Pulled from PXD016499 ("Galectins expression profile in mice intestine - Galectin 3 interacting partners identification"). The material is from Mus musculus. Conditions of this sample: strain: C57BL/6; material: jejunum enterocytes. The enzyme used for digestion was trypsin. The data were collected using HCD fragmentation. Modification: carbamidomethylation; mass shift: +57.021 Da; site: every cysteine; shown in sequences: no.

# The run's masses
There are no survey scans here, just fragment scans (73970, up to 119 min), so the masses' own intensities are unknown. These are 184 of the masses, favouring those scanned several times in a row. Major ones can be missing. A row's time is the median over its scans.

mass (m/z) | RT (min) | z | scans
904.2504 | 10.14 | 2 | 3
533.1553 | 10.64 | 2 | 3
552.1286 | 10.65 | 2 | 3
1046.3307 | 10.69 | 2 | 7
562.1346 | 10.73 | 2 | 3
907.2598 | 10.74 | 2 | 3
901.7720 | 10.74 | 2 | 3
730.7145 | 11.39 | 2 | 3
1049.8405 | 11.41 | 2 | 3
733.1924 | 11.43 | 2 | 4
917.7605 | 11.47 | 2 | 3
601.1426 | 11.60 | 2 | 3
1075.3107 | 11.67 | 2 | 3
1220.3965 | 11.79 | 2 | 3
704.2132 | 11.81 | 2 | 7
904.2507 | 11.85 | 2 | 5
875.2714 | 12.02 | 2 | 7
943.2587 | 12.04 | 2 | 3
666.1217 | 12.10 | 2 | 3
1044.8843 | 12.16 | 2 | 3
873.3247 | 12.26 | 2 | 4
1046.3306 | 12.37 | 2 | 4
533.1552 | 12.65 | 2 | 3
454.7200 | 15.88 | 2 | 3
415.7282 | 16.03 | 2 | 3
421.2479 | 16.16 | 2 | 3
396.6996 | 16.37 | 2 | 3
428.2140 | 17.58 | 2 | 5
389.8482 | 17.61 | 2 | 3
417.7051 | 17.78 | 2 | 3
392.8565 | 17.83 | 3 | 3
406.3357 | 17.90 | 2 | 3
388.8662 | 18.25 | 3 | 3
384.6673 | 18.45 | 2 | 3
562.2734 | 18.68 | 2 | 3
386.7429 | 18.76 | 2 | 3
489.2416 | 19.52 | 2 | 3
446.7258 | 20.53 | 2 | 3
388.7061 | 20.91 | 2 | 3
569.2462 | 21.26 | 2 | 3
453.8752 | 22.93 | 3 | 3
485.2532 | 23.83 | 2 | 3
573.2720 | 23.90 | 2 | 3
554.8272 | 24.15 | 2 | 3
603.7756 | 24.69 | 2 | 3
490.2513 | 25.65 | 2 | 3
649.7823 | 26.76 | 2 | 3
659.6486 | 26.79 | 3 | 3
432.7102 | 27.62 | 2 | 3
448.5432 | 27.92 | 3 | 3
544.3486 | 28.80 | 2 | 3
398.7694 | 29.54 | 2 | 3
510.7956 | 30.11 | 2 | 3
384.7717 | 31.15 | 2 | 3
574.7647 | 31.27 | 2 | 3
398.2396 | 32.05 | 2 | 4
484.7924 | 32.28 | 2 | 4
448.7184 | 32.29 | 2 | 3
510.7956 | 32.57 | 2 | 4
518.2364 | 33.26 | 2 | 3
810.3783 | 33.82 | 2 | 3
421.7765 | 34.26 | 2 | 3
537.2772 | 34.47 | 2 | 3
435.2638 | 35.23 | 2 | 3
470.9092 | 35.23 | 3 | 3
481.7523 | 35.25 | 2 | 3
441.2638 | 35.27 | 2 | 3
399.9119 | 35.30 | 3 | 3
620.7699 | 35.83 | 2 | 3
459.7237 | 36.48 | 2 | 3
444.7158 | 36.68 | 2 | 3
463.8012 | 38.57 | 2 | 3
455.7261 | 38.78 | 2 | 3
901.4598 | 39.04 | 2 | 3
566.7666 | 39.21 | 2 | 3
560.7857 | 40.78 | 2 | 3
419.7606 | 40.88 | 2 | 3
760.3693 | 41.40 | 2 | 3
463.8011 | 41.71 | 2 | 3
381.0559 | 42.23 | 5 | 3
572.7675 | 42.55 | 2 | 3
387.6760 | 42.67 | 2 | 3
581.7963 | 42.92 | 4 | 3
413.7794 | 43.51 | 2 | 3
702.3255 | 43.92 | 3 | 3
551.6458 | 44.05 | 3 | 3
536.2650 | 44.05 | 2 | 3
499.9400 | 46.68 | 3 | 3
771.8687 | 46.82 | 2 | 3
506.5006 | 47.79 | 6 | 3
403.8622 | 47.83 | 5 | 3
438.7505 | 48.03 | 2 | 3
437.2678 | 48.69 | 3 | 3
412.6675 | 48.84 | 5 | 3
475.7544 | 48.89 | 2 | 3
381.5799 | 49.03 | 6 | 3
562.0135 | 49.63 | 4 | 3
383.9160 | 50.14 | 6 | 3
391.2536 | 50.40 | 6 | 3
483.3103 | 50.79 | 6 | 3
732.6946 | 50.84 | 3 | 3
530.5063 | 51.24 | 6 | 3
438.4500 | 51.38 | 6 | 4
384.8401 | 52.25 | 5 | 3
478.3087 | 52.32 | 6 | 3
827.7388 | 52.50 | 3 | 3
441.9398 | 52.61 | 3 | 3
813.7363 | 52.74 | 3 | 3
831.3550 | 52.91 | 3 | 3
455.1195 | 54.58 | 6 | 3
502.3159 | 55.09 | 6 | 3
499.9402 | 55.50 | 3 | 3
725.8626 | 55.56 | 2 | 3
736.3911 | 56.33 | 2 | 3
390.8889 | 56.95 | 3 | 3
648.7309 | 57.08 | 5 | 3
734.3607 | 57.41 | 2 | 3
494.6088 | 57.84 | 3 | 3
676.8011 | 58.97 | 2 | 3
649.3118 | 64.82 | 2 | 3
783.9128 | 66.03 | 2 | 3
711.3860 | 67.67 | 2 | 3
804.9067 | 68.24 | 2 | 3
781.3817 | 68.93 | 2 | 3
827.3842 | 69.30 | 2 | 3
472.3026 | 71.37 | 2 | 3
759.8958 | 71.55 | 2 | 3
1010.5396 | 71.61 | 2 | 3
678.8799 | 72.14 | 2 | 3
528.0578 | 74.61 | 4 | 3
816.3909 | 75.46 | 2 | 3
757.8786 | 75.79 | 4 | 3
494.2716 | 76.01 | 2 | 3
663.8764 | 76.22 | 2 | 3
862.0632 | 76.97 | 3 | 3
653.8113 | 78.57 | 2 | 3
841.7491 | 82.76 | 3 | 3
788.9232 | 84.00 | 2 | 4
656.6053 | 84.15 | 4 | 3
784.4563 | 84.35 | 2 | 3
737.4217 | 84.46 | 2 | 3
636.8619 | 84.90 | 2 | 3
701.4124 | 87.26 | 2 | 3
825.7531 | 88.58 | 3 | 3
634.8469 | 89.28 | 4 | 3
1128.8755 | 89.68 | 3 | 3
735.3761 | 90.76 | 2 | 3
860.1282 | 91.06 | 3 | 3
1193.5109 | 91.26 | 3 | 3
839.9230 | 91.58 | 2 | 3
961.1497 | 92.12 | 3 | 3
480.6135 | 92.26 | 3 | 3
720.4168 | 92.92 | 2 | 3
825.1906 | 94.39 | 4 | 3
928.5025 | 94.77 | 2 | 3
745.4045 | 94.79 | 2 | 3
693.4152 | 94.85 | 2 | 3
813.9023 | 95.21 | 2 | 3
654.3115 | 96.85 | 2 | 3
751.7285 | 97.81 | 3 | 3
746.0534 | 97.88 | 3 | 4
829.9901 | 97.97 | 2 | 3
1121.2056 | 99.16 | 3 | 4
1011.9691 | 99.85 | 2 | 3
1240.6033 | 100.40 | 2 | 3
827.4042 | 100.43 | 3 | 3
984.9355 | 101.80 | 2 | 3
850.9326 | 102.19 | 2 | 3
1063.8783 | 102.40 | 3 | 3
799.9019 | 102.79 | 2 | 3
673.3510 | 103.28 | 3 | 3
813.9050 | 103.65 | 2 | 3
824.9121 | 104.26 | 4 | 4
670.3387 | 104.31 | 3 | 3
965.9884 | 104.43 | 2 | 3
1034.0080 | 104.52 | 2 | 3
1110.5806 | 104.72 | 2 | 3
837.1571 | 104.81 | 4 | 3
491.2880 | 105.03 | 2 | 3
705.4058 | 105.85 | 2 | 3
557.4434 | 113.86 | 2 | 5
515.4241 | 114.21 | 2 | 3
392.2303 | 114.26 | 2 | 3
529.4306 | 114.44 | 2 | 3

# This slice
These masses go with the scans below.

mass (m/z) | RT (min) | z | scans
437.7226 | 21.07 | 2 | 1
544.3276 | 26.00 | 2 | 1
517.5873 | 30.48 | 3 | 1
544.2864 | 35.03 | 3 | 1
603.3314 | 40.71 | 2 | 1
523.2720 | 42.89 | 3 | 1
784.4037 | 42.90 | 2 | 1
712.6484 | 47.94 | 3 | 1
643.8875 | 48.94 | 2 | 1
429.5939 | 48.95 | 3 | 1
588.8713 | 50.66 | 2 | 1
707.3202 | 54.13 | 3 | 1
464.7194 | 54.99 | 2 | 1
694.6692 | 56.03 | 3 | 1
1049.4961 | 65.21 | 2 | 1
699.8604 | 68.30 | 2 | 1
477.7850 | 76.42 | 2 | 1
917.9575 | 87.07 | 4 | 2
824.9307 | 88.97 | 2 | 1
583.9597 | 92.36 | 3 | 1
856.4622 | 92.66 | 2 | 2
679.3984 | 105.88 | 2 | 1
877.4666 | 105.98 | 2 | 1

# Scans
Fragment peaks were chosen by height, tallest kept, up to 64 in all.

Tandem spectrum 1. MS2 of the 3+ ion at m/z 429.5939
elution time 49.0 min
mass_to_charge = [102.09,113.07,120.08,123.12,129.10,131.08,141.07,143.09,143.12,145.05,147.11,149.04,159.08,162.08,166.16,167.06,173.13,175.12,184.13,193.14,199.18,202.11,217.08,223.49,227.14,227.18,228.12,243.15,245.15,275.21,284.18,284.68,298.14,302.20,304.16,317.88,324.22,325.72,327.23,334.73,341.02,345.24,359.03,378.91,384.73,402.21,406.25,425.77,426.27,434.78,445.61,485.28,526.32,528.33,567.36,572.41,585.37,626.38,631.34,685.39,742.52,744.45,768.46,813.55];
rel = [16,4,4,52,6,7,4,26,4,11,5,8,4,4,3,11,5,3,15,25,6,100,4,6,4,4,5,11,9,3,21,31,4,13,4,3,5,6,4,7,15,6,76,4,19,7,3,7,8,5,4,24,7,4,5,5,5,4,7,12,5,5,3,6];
Possible peptides:
1. GTDTVAGIALIKK | high
Fragment annotation: y1-H2O (129.10), a2 (131.08), b2-H2O (141.07), y1 (147.11), b2 (159.08), y2 (275.21), y5 (572.41), y7 (742.52), y8 (813.55)

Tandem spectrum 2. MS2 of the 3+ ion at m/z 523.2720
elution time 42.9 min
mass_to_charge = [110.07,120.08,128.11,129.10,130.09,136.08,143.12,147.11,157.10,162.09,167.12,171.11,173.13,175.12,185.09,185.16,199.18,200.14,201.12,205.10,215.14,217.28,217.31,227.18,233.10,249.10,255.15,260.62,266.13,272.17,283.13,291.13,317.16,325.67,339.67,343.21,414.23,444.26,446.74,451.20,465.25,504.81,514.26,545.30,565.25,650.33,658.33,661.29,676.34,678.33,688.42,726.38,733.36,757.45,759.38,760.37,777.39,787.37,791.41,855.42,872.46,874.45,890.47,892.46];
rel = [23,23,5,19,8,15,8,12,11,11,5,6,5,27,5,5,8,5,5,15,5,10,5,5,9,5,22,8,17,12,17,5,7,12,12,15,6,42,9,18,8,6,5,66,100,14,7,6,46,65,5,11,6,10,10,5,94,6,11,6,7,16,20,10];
Possible peptides:
1. HQGQNLLTMTTAPR | very high
Fragment annotation: immonium H (110.07), y1 (175.12), internal LL-CO (199.18), internal TM-CO (205.10), internal LT (215.14), internal LL (227.18), internal TM (233.10), b2-NH3 (249.10), y2-NH3 (255.15), b2 (266.13), y2 (272.17), b5^2 (283.13), b6^2 (339.67), y3 (343.21), y4 (444.26), b8^2 (446.74), b4 (451.20), y5 (545.30), b5 (565.25), a6 (650.33), y6-H2O (658.33), b6-NH3 (661.29), y6 (676.34), b6 (678.33), y7-H2O (759.38), y7-NH3 (760.37), y7 (777.39), b7 (791.41), y8-H2O (872.46), b8-H2O (874.45), y8 (890.47), b8 (892.46)

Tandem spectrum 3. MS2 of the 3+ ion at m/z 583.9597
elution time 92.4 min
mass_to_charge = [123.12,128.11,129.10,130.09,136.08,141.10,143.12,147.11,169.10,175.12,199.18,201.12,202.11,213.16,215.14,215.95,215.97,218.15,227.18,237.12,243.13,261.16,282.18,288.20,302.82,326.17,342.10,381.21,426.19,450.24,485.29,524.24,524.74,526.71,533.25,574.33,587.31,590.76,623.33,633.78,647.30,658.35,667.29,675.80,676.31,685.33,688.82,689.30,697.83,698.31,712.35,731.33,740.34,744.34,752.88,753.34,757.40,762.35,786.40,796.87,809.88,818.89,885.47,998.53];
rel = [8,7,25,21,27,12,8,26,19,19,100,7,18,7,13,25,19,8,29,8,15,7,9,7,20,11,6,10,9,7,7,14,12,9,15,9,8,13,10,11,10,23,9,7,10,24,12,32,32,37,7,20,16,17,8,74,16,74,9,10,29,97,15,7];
Possible peptides:
1. LLETIDQLYLEYAK plus a calcium ion in place of two protons (+37.947 Da), site not determined | high
Fragment annotation: y1-H2O (129.10), y1-NH3 (130.09), immonium Y (136.08), y1 (147.11), a2 (199.18), y2-NH3 (201.12), internal TI (215.14), y2 (218.15), b2 (227.18), internal LE (243.13), y3 (381.21), y7^2 (450.24), y9^2 (590.76), y5 (623.33), y10^2 (647.30), y11-H2O^2 (688.82), y11^2 (697.83), y12-H2O^2 (753.34), y12^2 (762.35), y6 (786.40), y13-H2O^2 (809.88), y13^2 (818.89)

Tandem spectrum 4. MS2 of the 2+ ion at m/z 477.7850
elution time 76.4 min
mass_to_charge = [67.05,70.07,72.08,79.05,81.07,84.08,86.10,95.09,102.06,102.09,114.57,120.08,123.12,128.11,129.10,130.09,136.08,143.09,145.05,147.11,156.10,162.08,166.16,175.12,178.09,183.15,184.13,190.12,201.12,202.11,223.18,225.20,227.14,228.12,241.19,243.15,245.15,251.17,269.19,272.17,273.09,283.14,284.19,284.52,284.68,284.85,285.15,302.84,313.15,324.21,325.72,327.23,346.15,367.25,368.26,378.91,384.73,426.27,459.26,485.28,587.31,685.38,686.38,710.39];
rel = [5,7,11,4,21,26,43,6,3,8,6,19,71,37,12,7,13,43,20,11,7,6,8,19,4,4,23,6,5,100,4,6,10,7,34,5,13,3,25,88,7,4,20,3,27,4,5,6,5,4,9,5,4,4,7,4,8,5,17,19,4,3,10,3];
Possible peptides:
1. [Acetyl]-LLVVTDPR | high
Fragment annotation: immonium P (70.07), immonium V (72.08), immonium L/I (86.10), a1 (128.11), b1 (156.10), y1 (175.12), a2 (241.19), b2-H2O (251.17), b2 (269.19), y2 (272.17), y5-H2O^2 (285.15), b3 (368.26), y5 (587.31), y6 (686.38)

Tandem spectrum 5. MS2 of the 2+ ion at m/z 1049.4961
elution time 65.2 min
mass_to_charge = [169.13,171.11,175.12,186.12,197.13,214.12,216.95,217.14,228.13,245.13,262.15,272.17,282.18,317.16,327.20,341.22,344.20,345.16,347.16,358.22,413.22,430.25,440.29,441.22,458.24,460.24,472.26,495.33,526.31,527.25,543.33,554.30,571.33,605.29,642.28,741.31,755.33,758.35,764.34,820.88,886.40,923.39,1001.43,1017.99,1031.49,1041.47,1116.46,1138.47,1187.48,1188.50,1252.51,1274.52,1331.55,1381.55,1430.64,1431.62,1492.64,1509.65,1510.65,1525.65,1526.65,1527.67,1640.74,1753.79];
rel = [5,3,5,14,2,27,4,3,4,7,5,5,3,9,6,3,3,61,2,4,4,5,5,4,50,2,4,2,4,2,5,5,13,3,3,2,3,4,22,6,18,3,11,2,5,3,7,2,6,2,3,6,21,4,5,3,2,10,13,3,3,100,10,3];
Possible peptides:
1. NVMLLPVGSADDGAH[Oxidation]SQNEK | high
Fragment annotation: internal PV-CO (169.13), a2 (186.12), internal PV (197.13), b2 (214.12), internal ML-CO (217.14), internal ML (245.13), a3 (317.16), internal VML (344.20), b3 (345.16), internal MLL (358.22), a4 (430.25), b4-NH3 (441.22), b4 (458.24), internal PVGSAD (527.25), a5 (543.33), b5-NH3 (554.30), b5 (571.33), y5 (605.29), y15-H2O^2 (755.33), y6 (758.35), y15^2 (764.34), y16^2 (820.88), y8 (886.40), y9 (1001.43), y10 (1116.46), y12 (1274.52), y13 (1331.55), y15-H2O (1509.65), y15-NH3 (1510.65), y15 (1527.67), y16 (1640.74)

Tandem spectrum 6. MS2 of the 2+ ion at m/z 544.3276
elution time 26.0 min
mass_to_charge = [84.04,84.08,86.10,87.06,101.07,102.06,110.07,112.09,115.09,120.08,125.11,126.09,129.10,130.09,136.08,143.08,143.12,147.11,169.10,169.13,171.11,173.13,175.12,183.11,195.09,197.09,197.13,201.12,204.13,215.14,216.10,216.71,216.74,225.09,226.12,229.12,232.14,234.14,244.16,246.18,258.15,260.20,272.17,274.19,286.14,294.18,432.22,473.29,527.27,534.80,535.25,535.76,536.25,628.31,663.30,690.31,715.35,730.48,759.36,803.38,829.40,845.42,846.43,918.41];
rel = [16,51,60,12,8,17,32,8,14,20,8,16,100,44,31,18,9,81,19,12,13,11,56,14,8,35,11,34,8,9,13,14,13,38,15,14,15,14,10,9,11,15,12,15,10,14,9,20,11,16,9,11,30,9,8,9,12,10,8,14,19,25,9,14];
Possible peptides:
1. AASQALKAISK | high
Fragment annotation: immonium Q-NH3 (84.04), immonium K-NH3 (84.08), immonium L/I (86.10), immonium Q (101.07), a2 (115.09), y1-H2O (129.10), y1-NH3 (130.09), b2 (143.08), y1 (147.11), y2 (234.14), y9^2 (473.29), y7 (730.48)

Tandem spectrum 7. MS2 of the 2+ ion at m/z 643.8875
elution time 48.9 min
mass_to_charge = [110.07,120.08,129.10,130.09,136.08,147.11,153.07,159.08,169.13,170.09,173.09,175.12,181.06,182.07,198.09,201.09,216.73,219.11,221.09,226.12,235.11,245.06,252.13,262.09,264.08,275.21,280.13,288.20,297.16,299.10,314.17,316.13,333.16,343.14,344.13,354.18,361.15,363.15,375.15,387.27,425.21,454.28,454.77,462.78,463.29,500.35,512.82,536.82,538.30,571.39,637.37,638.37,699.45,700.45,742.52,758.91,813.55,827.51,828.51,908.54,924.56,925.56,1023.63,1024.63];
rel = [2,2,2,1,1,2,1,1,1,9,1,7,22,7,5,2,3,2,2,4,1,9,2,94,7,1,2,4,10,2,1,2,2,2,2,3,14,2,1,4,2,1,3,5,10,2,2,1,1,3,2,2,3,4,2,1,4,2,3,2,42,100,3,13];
Same neutral mass as scan 1, at another charge and at about the same time. The peaks in common include scan 1's b2, y1, y2, y7 and y8.
Possible peptides:
1. GTDTVAGIALIKK | high
Fragment annotation: y1-H2O (129.10), y1-NH3 (130.09), y1 (147.11), b2 (159.08), y2 (275.21), b4 (375.15), y7 (742.52), y8 (813.55)
Likely co-fragmented peptide: NM[Oxidation]VPQQALVIR, 2+, precursor 642.86. Ions: y1 (175.12), b2 (262.09), y2 (288.20), b3 (361.15), y3 (387.27), y4 (500.35), y5 (571.39), y6 (699.45), y7 (827.51), y8 (924.56), y9 (1023.63)

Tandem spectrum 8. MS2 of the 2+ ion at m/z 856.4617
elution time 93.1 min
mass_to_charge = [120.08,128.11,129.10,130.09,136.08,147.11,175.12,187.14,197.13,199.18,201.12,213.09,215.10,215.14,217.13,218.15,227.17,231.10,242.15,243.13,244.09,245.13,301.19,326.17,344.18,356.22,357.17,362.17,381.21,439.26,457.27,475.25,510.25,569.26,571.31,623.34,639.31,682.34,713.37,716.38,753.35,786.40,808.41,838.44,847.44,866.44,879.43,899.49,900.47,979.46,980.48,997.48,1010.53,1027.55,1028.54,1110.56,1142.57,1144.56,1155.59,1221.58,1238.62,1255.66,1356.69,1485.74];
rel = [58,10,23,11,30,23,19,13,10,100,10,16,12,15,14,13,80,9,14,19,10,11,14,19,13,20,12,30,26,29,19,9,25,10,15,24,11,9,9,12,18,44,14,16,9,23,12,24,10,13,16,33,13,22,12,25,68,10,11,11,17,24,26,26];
Compared with scan 3, this peptide measures about 37.95 Da lighter. The peaks in common include scan 3's b2, y1, y2, y3, y5 and y6.
Possible peptides:
1. LLETIDQLYLEYAK | very high
Fragment annotation: y1-H2O (129.10), y1-NH3 (130.09), immonium Y (136.08), y1 (147.11), internal TI-CO (187.14), internal TI-H2O (197.13), a2 (199.18), y2-NH3 (201.12), internal ET-H2O (213.09), internal TI (215.14), y2 (218.15), b2 (227.17), internal ET (231.10), internal QL (242.15), internal LE (243.13), internal DQ (244.09), internal LET-H2O (326.17), internal LET (344.18), b3 (356.22), internal IDQ (357.17), y3 (381.21), b4-H2O (439.26), b4 (457.27), y4 (510.25), internal YLEY (569.26), y5 (623.34), y6 (786.40), y7 (899.49), y8-NH3 (1010.53), y8 (1027.55), y9 (1142.57), y10-NH3 (1238.62), y10 (1255.66), y11 (1356.69), y12 (1485.74)

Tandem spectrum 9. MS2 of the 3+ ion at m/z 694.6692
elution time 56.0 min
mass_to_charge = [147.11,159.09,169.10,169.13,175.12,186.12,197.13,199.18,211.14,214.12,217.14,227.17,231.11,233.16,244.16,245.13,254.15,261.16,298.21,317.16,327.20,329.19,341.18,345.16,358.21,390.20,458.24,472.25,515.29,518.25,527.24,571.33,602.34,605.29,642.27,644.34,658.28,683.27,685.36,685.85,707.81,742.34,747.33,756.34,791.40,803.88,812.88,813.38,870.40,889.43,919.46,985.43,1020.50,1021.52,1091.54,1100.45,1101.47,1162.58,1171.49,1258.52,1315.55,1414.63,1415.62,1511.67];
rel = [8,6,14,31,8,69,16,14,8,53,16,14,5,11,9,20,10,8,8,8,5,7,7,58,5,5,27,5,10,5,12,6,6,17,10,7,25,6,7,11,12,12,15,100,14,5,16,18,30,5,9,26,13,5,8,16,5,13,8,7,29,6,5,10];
Relative to scan 5, this peptide measures about 15.99 Da lighter. The peaks in common include scan 5's b2, b3, b4, b5 and y5. Shifted by that mass: that scan's y6 to 742.34, y8 to 870.40, y9 to 985.43, y10 to 1100.45, y12 to 1258.52.
Possible peptides:
1. NVMLLPVGSADDGAHSQNEK | very high
Fragment annotation: y1 (147.11), internal PV-CO (169.13), a2 (186.12), internal PV (197.13), internal LP (211.14), b2 (214.12), internal ML-CO (217.14), internal VM (231.11), internal ML (245.13), internal PVG (254.15), a3 (317.16), internal PVGS (341.18), b3 (345.16), internal MLL (358.21), y3 (390.20), b4 (458.24), y4 (518.25), internal PVGSAD (527.24), b5 (571.33), y5 (605.29), y13^2 (658.28), y14^2 (707.81), y6 (742.34), y15-H2O^2 (747.33), y15^2 (756.34), y16-H2O^2 (803.88), y16^2 (812.88), y7 (813.38), y8 (870.40), y9 (985.43), y10 (1100.45), y11 (1171.49), y12 (1258.52), y13 (1315.55), y14 (1414.63), y15 (1511.67)
Likely co-fragmented peptide: ILAATQFEPTAAR, 2+, precursor 694.88. Ions: y1 (175.12), b2 (227.17), b3 (298.21), y5 (515.29), y7 (791.40), y8 (919.46), y9 (1020.50), y10 (1091.54), y11 (1162.58)

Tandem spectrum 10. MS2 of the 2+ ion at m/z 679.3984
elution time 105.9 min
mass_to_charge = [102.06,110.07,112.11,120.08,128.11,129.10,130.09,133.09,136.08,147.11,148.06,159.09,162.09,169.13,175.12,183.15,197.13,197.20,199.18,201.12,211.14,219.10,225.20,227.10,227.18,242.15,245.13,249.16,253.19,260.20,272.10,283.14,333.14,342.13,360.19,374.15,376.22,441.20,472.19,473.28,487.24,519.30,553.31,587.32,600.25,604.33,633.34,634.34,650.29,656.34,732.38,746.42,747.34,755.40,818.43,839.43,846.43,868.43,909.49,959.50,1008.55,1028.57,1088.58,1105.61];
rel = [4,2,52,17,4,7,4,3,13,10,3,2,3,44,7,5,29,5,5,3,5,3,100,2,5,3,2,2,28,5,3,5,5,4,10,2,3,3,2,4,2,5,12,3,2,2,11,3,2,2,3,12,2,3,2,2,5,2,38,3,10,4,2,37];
Possible peptides:
1. [Delta:H(2)C(2)]-LLPVYLNCVLK | moderate
Fragment annotation: a1 (112.11), y1-H2O (129.10), y1-NH3 (130.09), immonium Y (136.08), y1 (147.11), internal PV-CO (169.13), internal LP-CO (183.15), internal PV (197.13), internal LP (211.14), a2 (225.20), b2 (253.19), y2 (260.20), internal PVY (360.19), internal NCV (374.15), internal LPVY (473.28), internal LNCV (487.24), y4 (519.30), y9^2 (553.31), internal PVYLN (587.32), y5 (633.34), y6 (746.42), y7 (909.49), y8 (1008.55), y9-NH3 (1088.58), y9 (1105.61)

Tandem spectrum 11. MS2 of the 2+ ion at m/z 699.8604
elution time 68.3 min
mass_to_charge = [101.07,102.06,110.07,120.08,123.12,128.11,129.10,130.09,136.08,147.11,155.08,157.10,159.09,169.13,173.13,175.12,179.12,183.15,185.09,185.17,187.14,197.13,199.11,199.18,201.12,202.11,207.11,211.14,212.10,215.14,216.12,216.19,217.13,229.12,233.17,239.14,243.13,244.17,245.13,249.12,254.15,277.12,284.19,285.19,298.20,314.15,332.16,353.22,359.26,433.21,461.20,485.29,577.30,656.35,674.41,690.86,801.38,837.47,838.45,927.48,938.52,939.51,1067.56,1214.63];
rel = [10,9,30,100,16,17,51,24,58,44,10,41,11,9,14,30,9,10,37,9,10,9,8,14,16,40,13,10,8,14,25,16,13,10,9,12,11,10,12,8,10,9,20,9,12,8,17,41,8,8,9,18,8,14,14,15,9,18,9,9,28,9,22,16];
Possible peptides:
1. SPFETYSVELVK | very high
Fragment annotation: immonium E (102.06), immonium F (120.08), y1-H2O (129.10), y1-NH3 (130.09), immonium Y (136.08), y1 (147.11), a2 (157.10), b2 (185.09), internal VE-CO (201.12), internal EL-CO (215.14), internal PF-CO (217.13), internal VE (229.12), internal EL (243.13), internal PF (245.13), internal FE-CO (249.12), internal FE (277.12), b3-H2O (314.15), b3 (332.16), y3 (359.26), a4 (433.21), b4 (461.20), y11^2 (656.35), y6 (674.41), precursor-H2O^2 (690.86), y7 (837.47), y8 (938.52), y9 (1067.56), y10 (1214.63)

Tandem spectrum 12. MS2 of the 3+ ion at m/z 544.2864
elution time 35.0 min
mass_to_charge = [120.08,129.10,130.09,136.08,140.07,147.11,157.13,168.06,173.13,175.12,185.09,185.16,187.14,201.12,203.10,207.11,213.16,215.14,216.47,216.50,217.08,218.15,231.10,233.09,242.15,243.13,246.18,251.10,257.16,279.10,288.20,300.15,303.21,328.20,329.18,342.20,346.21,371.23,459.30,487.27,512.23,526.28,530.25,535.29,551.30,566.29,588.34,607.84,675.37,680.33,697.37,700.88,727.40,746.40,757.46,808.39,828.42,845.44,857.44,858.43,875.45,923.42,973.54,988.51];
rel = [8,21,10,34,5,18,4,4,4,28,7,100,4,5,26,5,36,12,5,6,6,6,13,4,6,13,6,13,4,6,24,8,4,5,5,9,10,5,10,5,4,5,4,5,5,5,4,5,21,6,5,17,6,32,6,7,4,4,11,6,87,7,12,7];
Possible peptides:
1. TEADLQSENQVLRK | very high
Fragment annotation: y1-H2O (129.10), y1-NH3 (130.09), y1 (147.11), a2 (203.10), b2 (231.10), y2 (303.21), y8^2 (487.27), b5-H2O (512.23), b5 (530.25), y9^2 (551.30), y10^2 (607.84), y12^2 (700.88), y6 (757.46), y8 (973.54)
Likely co-fragmented peptide: YDQNYDIR, 2+, precursor 543.75. Ions: y1 (175.12), b2 (279.10), y2 (288.20), y4 (566.29), y5 (680.33), y6 (808.39), y7 (923.42)

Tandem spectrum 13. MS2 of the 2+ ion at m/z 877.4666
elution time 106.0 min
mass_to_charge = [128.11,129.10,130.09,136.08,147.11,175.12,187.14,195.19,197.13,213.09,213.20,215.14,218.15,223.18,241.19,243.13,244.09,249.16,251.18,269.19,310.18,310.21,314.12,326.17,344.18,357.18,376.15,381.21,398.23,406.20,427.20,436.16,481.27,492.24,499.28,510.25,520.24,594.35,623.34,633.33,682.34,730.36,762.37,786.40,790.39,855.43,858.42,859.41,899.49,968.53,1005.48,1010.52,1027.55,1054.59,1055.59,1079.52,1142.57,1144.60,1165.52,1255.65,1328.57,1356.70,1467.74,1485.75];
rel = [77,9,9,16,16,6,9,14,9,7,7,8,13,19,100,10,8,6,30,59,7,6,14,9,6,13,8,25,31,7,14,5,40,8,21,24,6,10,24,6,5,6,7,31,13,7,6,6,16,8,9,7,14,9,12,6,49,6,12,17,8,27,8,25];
Relative to scan 8, this peptide measures about 42.01 Da heavier. Shared peaks include that scan's y5, y6, y7, y8, y9, y10, y11 and y12. Shifted by that mass: scan 8's b2 to 269.19, b3 to 398.23, b4 to 499.28.
Possible peptides:
1. [Acetyl]-LLETIDQLYLEYAK | moderate
Fragment annotation: a1 (128.11), y1-H2O (129.10), y1-NH3 (130.09), immonium Y (136.08), y1 (147.11), internal TI-CO (187.14), internal TI-H2O (197.13), internal TI (215.14), y2 (218.15), a2 (241.19), internal LE (243.13), internal DQ (244.09), b2-H2O (251.18), b2 (269.19), internal LET-H2O (326.17), internal LET (344.18), internal IDQ (357.18), y3 (381.21), b3 (398.23), internal YLE (406.20), b4-H2O (481.27), y4-H2O (492.24), b4 (499.28), y4 (510.25), internal DQLY (520.24), b5-H2O (594.35), y5 (623.34), y6 (786.40), y7 (899.49), b8 (968.53), y8-NH3 (1010.52), y8 (1027.55), y9 (1142.57), y10 (1255.65), y11 (1356.70), y12-H2O (1467.74), y12 (1485.75)

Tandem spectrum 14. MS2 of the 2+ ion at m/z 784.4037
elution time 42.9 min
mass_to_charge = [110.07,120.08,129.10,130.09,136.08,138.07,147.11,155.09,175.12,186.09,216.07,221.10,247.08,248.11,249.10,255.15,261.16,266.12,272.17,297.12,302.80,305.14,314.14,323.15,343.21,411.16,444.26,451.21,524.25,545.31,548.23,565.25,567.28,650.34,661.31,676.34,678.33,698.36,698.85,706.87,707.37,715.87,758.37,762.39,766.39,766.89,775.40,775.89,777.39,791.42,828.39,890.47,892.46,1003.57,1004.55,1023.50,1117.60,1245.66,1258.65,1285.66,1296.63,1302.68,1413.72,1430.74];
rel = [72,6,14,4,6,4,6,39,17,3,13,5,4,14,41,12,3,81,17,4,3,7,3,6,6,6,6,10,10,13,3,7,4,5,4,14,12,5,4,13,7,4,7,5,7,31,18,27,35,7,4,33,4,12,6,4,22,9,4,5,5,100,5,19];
Same neutral mass as scan 2, at another charge and at about the same time. Recurring here: that scan's y1, y2, y3, y4, y5, y6, y7 and y8.
Possible peptides:
1. HQGQNLLTMTTAPR | very high
Fragment annotation: immonium H (110.07), y1 (175.12), internal QG (186.09), b2-H2O (248.11), b2-NH3 (249.10), y2-NH3 (255.15), b2 (266.12), y2 (272.17), b3-H2O (305.14), b3 (323.15), y3 (343.21), y4 (444.26), b4 (451.21), y5 (545.31), b5 (565.25), a6 (650.34), b6-NH3 (661.31), y6 (676.34), b6 (678.33), y13-H2O^2 (706.87), y13-NH3^2 (707.37), y13^2 (715.87), precursor-H2O^2 (775.40), precursor-NH3^2 (775.89), y7 (777.39), b7 (791.42), y8 (890.47), b8 (892.46), y9 (1003.57), b9 (1023.50), y10 (1117.60), y11 (1245.66), y12-NH3 (1285.66), b12 (1296.63), y12 (1302.68), y13-NH3 (1413.72), y13 (1430.74)

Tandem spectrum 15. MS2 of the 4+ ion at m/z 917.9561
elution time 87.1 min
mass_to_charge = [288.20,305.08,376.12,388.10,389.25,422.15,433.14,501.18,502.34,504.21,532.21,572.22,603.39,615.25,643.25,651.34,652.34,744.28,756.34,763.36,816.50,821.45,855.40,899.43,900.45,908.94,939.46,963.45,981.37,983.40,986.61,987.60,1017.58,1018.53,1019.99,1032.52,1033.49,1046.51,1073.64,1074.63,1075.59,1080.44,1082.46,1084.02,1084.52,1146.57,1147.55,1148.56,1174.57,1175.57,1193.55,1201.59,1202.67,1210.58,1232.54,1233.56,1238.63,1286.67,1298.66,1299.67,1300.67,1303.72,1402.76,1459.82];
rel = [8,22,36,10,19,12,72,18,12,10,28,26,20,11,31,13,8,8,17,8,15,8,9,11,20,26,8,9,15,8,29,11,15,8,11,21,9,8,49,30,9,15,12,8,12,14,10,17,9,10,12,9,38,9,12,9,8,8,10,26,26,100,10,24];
Possible peptides:
1. GSHIPESPLQFYVNYPNSGSVSAYGPGLVYGVANK | low
Fragment annotation: y6 (651.34), b9-H2O (900.45), b17-H2O^2 (963.45), y10 (1017.58), a10 (1018.53), b10 (1046.51), y23-NH3^2 (1148.56), y33^3 (1175.57), y24^2 (1238.63)

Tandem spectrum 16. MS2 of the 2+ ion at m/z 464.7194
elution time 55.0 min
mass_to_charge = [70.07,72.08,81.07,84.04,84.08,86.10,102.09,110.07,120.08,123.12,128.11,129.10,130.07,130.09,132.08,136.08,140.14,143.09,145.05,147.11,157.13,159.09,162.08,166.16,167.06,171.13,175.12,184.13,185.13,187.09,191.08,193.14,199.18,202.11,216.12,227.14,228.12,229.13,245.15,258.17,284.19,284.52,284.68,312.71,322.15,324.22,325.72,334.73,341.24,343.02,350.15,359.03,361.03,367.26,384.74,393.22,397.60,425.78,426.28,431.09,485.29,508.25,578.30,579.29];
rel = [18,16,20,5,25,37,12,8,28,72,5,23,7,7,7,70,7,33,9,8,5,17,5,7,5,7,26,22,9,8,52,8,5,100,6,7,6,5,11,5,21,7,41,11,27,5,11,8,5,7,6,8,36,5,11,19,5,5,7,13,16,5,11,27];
Possible peptides:
1. YWAN[Deamidated]FAR | low
Fragment annotation: immonium F (120.08), immonium Y (136.08), immonium W (159.09), y1 (175.12), y2-NH3 (229.13), a2 (322.15), b2 (350.15), y3 (393.22), y4 (508.25), y5 (579.29)

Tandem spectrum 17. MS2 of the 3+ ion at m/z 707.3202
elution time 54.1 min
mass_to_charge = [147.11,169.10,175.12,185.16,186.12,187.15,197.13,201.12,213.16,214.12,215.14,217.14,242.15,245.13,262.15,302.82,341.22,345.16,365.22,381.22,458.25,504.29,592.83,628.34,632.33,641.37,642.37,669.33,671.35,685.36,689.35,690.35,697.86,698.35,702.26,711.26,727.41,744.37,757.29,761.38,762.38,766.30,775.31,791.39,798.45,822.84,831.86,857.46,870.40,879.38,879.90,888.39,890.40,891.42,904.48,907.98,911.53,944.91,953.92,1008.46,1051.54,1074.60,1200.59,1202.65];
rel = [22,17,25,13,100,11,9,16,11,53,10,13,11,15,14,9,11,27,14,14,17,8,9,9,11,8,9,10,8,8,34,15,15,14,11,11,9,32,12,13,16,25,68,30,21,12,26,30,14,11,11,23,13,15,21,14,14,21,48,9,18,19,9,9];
Possible peptides:
1. NVMLLPVGSADDGAHSQNEK + a potassium ion in place of a proton (+37.956 Da) (site open) | low
Fragment annotation: y1 (147.11), a2 (186.12), internal PV (197.13), b2 (214.12), internal ML-CO (217.14), internal ML (245.13), b3 (345.16), b4 (458.25), y15-H2O^2 (766.30), y15^2 (775.31), y16-H2O^2 (822.84), y16^2 (831.86), y8 (870.40), y17-H2O^2 (879.38), y17-NH3^2 (879.90), y17^2 (888.39), y18-H2O^2 (944.91), y18^2 (953.92)

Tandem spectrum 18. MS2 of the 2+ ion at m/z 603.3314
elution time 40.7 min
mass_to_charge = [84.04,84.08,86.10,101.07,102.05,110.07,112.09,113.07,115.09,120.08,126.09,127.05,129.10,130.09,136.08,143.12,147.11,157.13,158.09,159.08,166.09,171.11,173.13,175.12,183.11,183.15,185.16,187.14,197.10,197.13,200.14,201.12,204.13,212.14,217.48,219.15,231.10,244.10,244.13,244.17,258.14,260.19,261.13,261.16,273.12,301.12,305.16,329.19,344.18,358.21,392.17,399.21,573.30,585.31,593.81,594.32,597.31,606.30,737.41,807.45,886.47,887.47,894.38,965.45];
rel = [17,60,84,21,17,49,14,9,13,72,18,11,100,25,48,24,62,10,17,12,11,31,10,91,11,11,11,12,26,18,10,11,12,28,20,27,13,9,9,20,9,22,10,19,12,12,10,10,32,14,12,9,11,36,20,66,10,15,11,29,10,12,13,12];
Possible peptides:
1. QGGRPIQFFR | high
Fragment annotation: immonium Q-NH3 (84.04), immonium L/I (86.10), a1 (101.07), immonium R-NH3 (112.09), immonium F (120.08), a2 (158.09), y1 (175.12), y2-NH3 (305.16), b4 (399.21), precursor-H2O^2 (594.32), y4 (597.31), b7 (737.41), y6 (807.45)

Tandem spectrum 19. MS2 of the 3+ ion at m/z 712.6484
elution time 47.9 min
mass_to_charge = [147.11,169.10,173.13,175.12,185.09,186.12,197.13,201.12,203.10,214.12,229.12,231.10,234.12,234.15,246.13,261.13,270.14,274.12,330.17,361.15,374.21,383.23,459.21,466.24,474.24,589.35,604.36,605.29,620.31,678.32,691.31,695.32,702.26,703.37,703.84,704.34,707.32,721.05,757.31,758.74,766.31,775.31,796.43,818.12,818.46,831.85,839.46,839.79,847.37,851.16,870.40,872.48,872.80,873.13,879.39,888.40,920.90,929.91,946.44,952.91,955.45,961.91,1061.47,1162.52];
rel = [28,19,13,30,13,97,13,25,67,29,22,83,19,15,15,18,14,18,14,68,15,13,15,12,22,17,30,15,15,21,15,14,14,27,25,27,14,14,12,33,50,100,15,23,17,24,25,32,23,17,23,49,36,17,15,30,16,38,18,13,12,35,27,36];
Possible peptides:
1. NVM[Oxidation]LLPVGSADDGAHSQNEK and a calcium ion in place of two protons (+37.947 Da), position not fixed by the fragments | low
Fragment annotation: y1 (147.11), a2 (186.12), b2 (214.12), b3 (361.15), internal M[Oxidation]LL (374.21), b4 (474.24), y5 (605.29), precursor-CH4SO^3 (691.31), y15-H2O^2 (766.31), y15^2 (775.31), y16^2 (831.85), y8 (870.40), y17-H2O^2 (879.39), y17^2 (888.40), y18-CH4SO^2 (929.91), y18-H2O^2 (952.91), y18^2 (961.91)

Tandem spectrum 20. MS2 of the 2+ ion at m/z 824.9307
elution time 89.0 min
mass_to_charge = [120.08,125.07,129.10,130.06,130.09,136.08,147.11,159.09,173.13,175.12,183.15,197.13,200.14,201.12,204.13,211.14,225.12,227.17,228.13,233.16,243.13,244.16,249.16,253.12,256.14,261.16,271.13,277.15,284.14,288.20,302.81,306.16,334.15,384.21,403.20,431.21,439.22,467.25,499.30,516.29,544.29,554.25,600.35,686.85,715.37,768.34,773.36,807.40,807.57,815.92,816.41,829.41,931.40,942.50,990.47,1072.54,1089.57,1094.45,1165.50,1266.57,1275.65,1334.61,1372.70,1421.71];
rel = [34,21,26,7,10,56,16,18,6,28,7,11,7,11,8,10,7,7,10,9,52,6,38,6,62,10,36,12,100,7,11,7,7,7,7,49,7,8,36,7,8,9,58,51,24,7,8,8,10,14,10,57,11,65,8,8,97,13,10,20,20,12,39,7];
Possible peptides:
1. YLPWFLNDTPNIR | very high
Fragment annotation: immonium F (120.08), immonium Y (136.08), immonium W (159.09), y1 (175.12), internal LP-CO (183.15), internal LN-CO (200.14), internal LP (211.14), internal LN (228.13), internal FL-CO (233.16), a2 (249.16), internal PW-CO (256.14), internal FL (261.16), b2 (277.15), internal PW (284.14), y2 (288.20), internal WF-CO (306.16), internal WF (334.15), internal PWF (431.21), y4 (499.30), internal LPWF (544.29), y5 (600.35), y11^2 (686.85), y6 (715.37), internal PWFLND (773.36), precursor-H2O^2 (815.92), precursor-NH3^2 (816.41), y7 (829.41), y8 (942.50), y9-NH3 (1072.54), y9 (1089.57), y10 (1275.65), y11 (1372.70)

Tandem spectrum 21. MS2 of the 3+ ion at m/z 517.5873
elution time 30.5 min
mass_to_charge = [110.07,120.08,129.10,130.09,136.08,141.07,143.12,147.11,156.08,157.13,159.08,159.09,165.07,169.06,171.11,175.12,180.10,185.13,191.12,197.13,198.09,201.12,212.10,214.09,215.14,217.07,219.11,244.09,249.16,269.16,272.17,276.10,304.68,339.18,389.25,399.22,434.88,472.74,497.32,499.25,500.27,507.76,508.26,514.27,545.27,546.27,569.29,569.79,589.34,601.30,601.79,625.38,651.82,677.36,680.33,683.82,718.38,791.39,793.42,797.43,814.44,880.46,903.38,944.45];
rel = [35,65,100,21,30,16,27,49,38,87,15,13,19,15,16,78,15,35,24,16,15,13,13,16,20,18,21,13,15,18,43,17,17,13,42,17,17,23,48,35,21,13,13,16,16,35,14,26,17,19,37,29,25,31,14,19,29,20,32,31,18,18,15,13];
Possible peptides:
1. ALM[Oxidation]QFM[Oxidation]GDQPKPR | very high
Fragment annotation: immonium F (120.08), a2 (157.13), y1 (175.12), b2 (185.13), y4^2 (249.16), y2 (272.17), y5-NH3^2 (304.68), y7^2 (399.22), y8^2 (472.74), y4 (497.32), y9-CH4SO^2 (514.27), y9^2 (546.27), y10-H2O^2 (601.30), y10-NH3^2 (601.79), y5 (625.38), y11-CH4SO^2 (651.82), y11^2 (683.82), y7 (797.43), y8-CH4SO (880.46), y8 (944.45)

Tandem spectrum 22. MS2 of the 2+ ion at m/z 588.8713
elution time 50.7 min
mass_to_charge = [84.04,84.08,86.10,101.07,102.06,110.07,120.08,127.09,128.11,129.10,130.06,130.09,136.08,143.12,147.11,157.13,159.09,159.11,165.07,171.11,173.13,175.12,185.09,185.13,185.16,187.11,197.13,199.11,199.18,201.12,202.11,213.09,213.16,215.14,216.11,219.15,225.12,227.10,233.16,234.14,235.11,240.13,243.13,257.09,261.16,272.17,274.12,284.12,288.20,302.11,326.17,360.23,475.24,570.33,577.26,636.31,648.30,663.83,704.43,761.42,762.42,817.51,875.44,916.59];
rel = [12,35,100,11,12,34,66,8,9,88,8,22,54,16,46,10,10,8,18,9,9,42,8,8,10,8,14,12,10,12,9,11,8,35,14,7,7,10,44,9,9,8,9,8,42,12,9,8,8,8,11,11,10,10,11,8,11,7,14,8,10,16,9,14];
Possible peptides:
1. LFVLLQTSKK | high
Fragment annotation: immonium Q-NH3 (84.04), immonium K-NH3 (84.08), immonium L/I (86.10), immonium Q (101.07), immonium F (120.08), y1-H2O (129.10), y1-NH3 (130.09), y1 (147.11), a2 (233.16), b2 (261.16), b3 (360.23), y6 (704.43), y7 (817.51), y8 (916.59)

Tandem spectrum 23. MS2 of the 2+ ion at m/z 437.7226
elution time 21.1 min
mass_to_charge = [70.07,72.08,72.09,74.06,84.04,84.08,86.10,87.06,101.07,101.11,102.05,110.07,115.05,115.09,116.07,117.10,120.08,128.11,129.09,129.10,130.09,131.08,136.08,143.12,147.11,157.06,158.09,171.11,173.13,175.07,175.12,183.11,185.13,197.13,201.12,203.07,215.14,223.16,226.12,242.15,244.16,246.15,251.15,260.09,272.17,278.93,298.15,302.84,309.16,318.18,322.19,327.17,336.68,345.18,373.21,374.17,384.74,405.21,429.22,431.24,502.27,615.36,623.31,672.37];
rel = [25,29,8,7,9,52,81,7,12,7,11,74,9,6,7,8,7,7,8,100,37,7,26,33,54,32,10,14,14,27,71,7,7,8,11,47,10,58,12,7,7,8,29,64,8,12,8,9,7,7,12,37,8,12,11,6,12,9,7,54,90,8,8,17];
Possible peptides:
1. SDGLAGQAR | very high
Fragment annotation: immonium Q-NH3 (84.04), immonium L/I (86.10), immonium Q (101.07), y1-NH3 (158.09), a2 (175.07), y1 (175.12), b2 (203.07), internal GLA (242.15), y2 (246.15), b3 (260.09), y4 (431.24), y5 (502.27), y6 (615.36), y7 (672.37)

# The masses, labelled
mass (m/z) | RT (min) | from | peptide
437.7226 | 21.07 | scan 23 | SDGLAGQAR
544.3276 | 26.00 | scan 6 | AASQALKAISK
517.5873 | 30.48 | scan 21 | ALM[Oxidation]QFM[Oxidation]GDQPKPR
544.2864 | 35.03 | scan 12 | TEADLQSENQVLRK
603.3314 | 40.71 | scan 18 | QGGRPIQFFR
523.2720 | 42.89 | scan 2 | HQGQNLLTMTTAPR
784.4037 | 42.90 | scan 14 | HQGQNLLTMTTAPR
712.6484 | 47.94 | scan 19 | NVM[Oxidation]LLPVGSADDGAHSQNEK + a calcium ion in place of two protons (+37.947 Da) (site open) (only a guess)
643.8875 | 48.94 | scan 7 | GTDTVAGIALIKK
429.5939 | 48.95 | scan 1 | GTDTVAGIALIKK
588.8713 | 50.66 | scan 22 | LFVLLQTSKK
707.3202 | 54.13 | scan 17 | NVMLLPVGSADDGAHSQNEK and a potassium ion in place of a proton (+37.956 Da), position not fixed by the fragments (only a guess)
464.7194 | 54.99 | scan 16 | YWAN[Deamidated]FAR (uncertain)
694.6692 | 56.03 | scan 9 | NVMLLPVGSADDGAHSQNEK
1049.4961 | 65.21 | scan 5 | NVMLLPVGSADDGAH[Oxidation]SQNEK
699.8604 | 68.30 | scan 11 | SPFETYSVELVK
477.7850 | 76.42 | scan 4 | [Acetyl]-LLVVTDPR
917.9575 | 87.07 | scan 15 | GSHIPESPLQFYVNYPNSGSVSAYGPGLVYGVANK (uncertain)
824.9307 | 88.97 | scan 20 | YLPWFLNDTPNIR
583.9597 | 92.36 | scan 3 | LLETIDQLYLEYAK, carrying a calcium ion in place of two protons (+37.947 Da) at an undetermined site
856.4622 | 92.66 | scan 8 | LLETIDQLYLEYAK
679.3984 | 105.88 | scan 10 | [Delta:H(2)C(2)]-LLPVYLNCVLK (uncertain)
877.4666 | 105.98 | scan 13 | [Acetyl]-LLETIDQLYLEYAK (uncertain)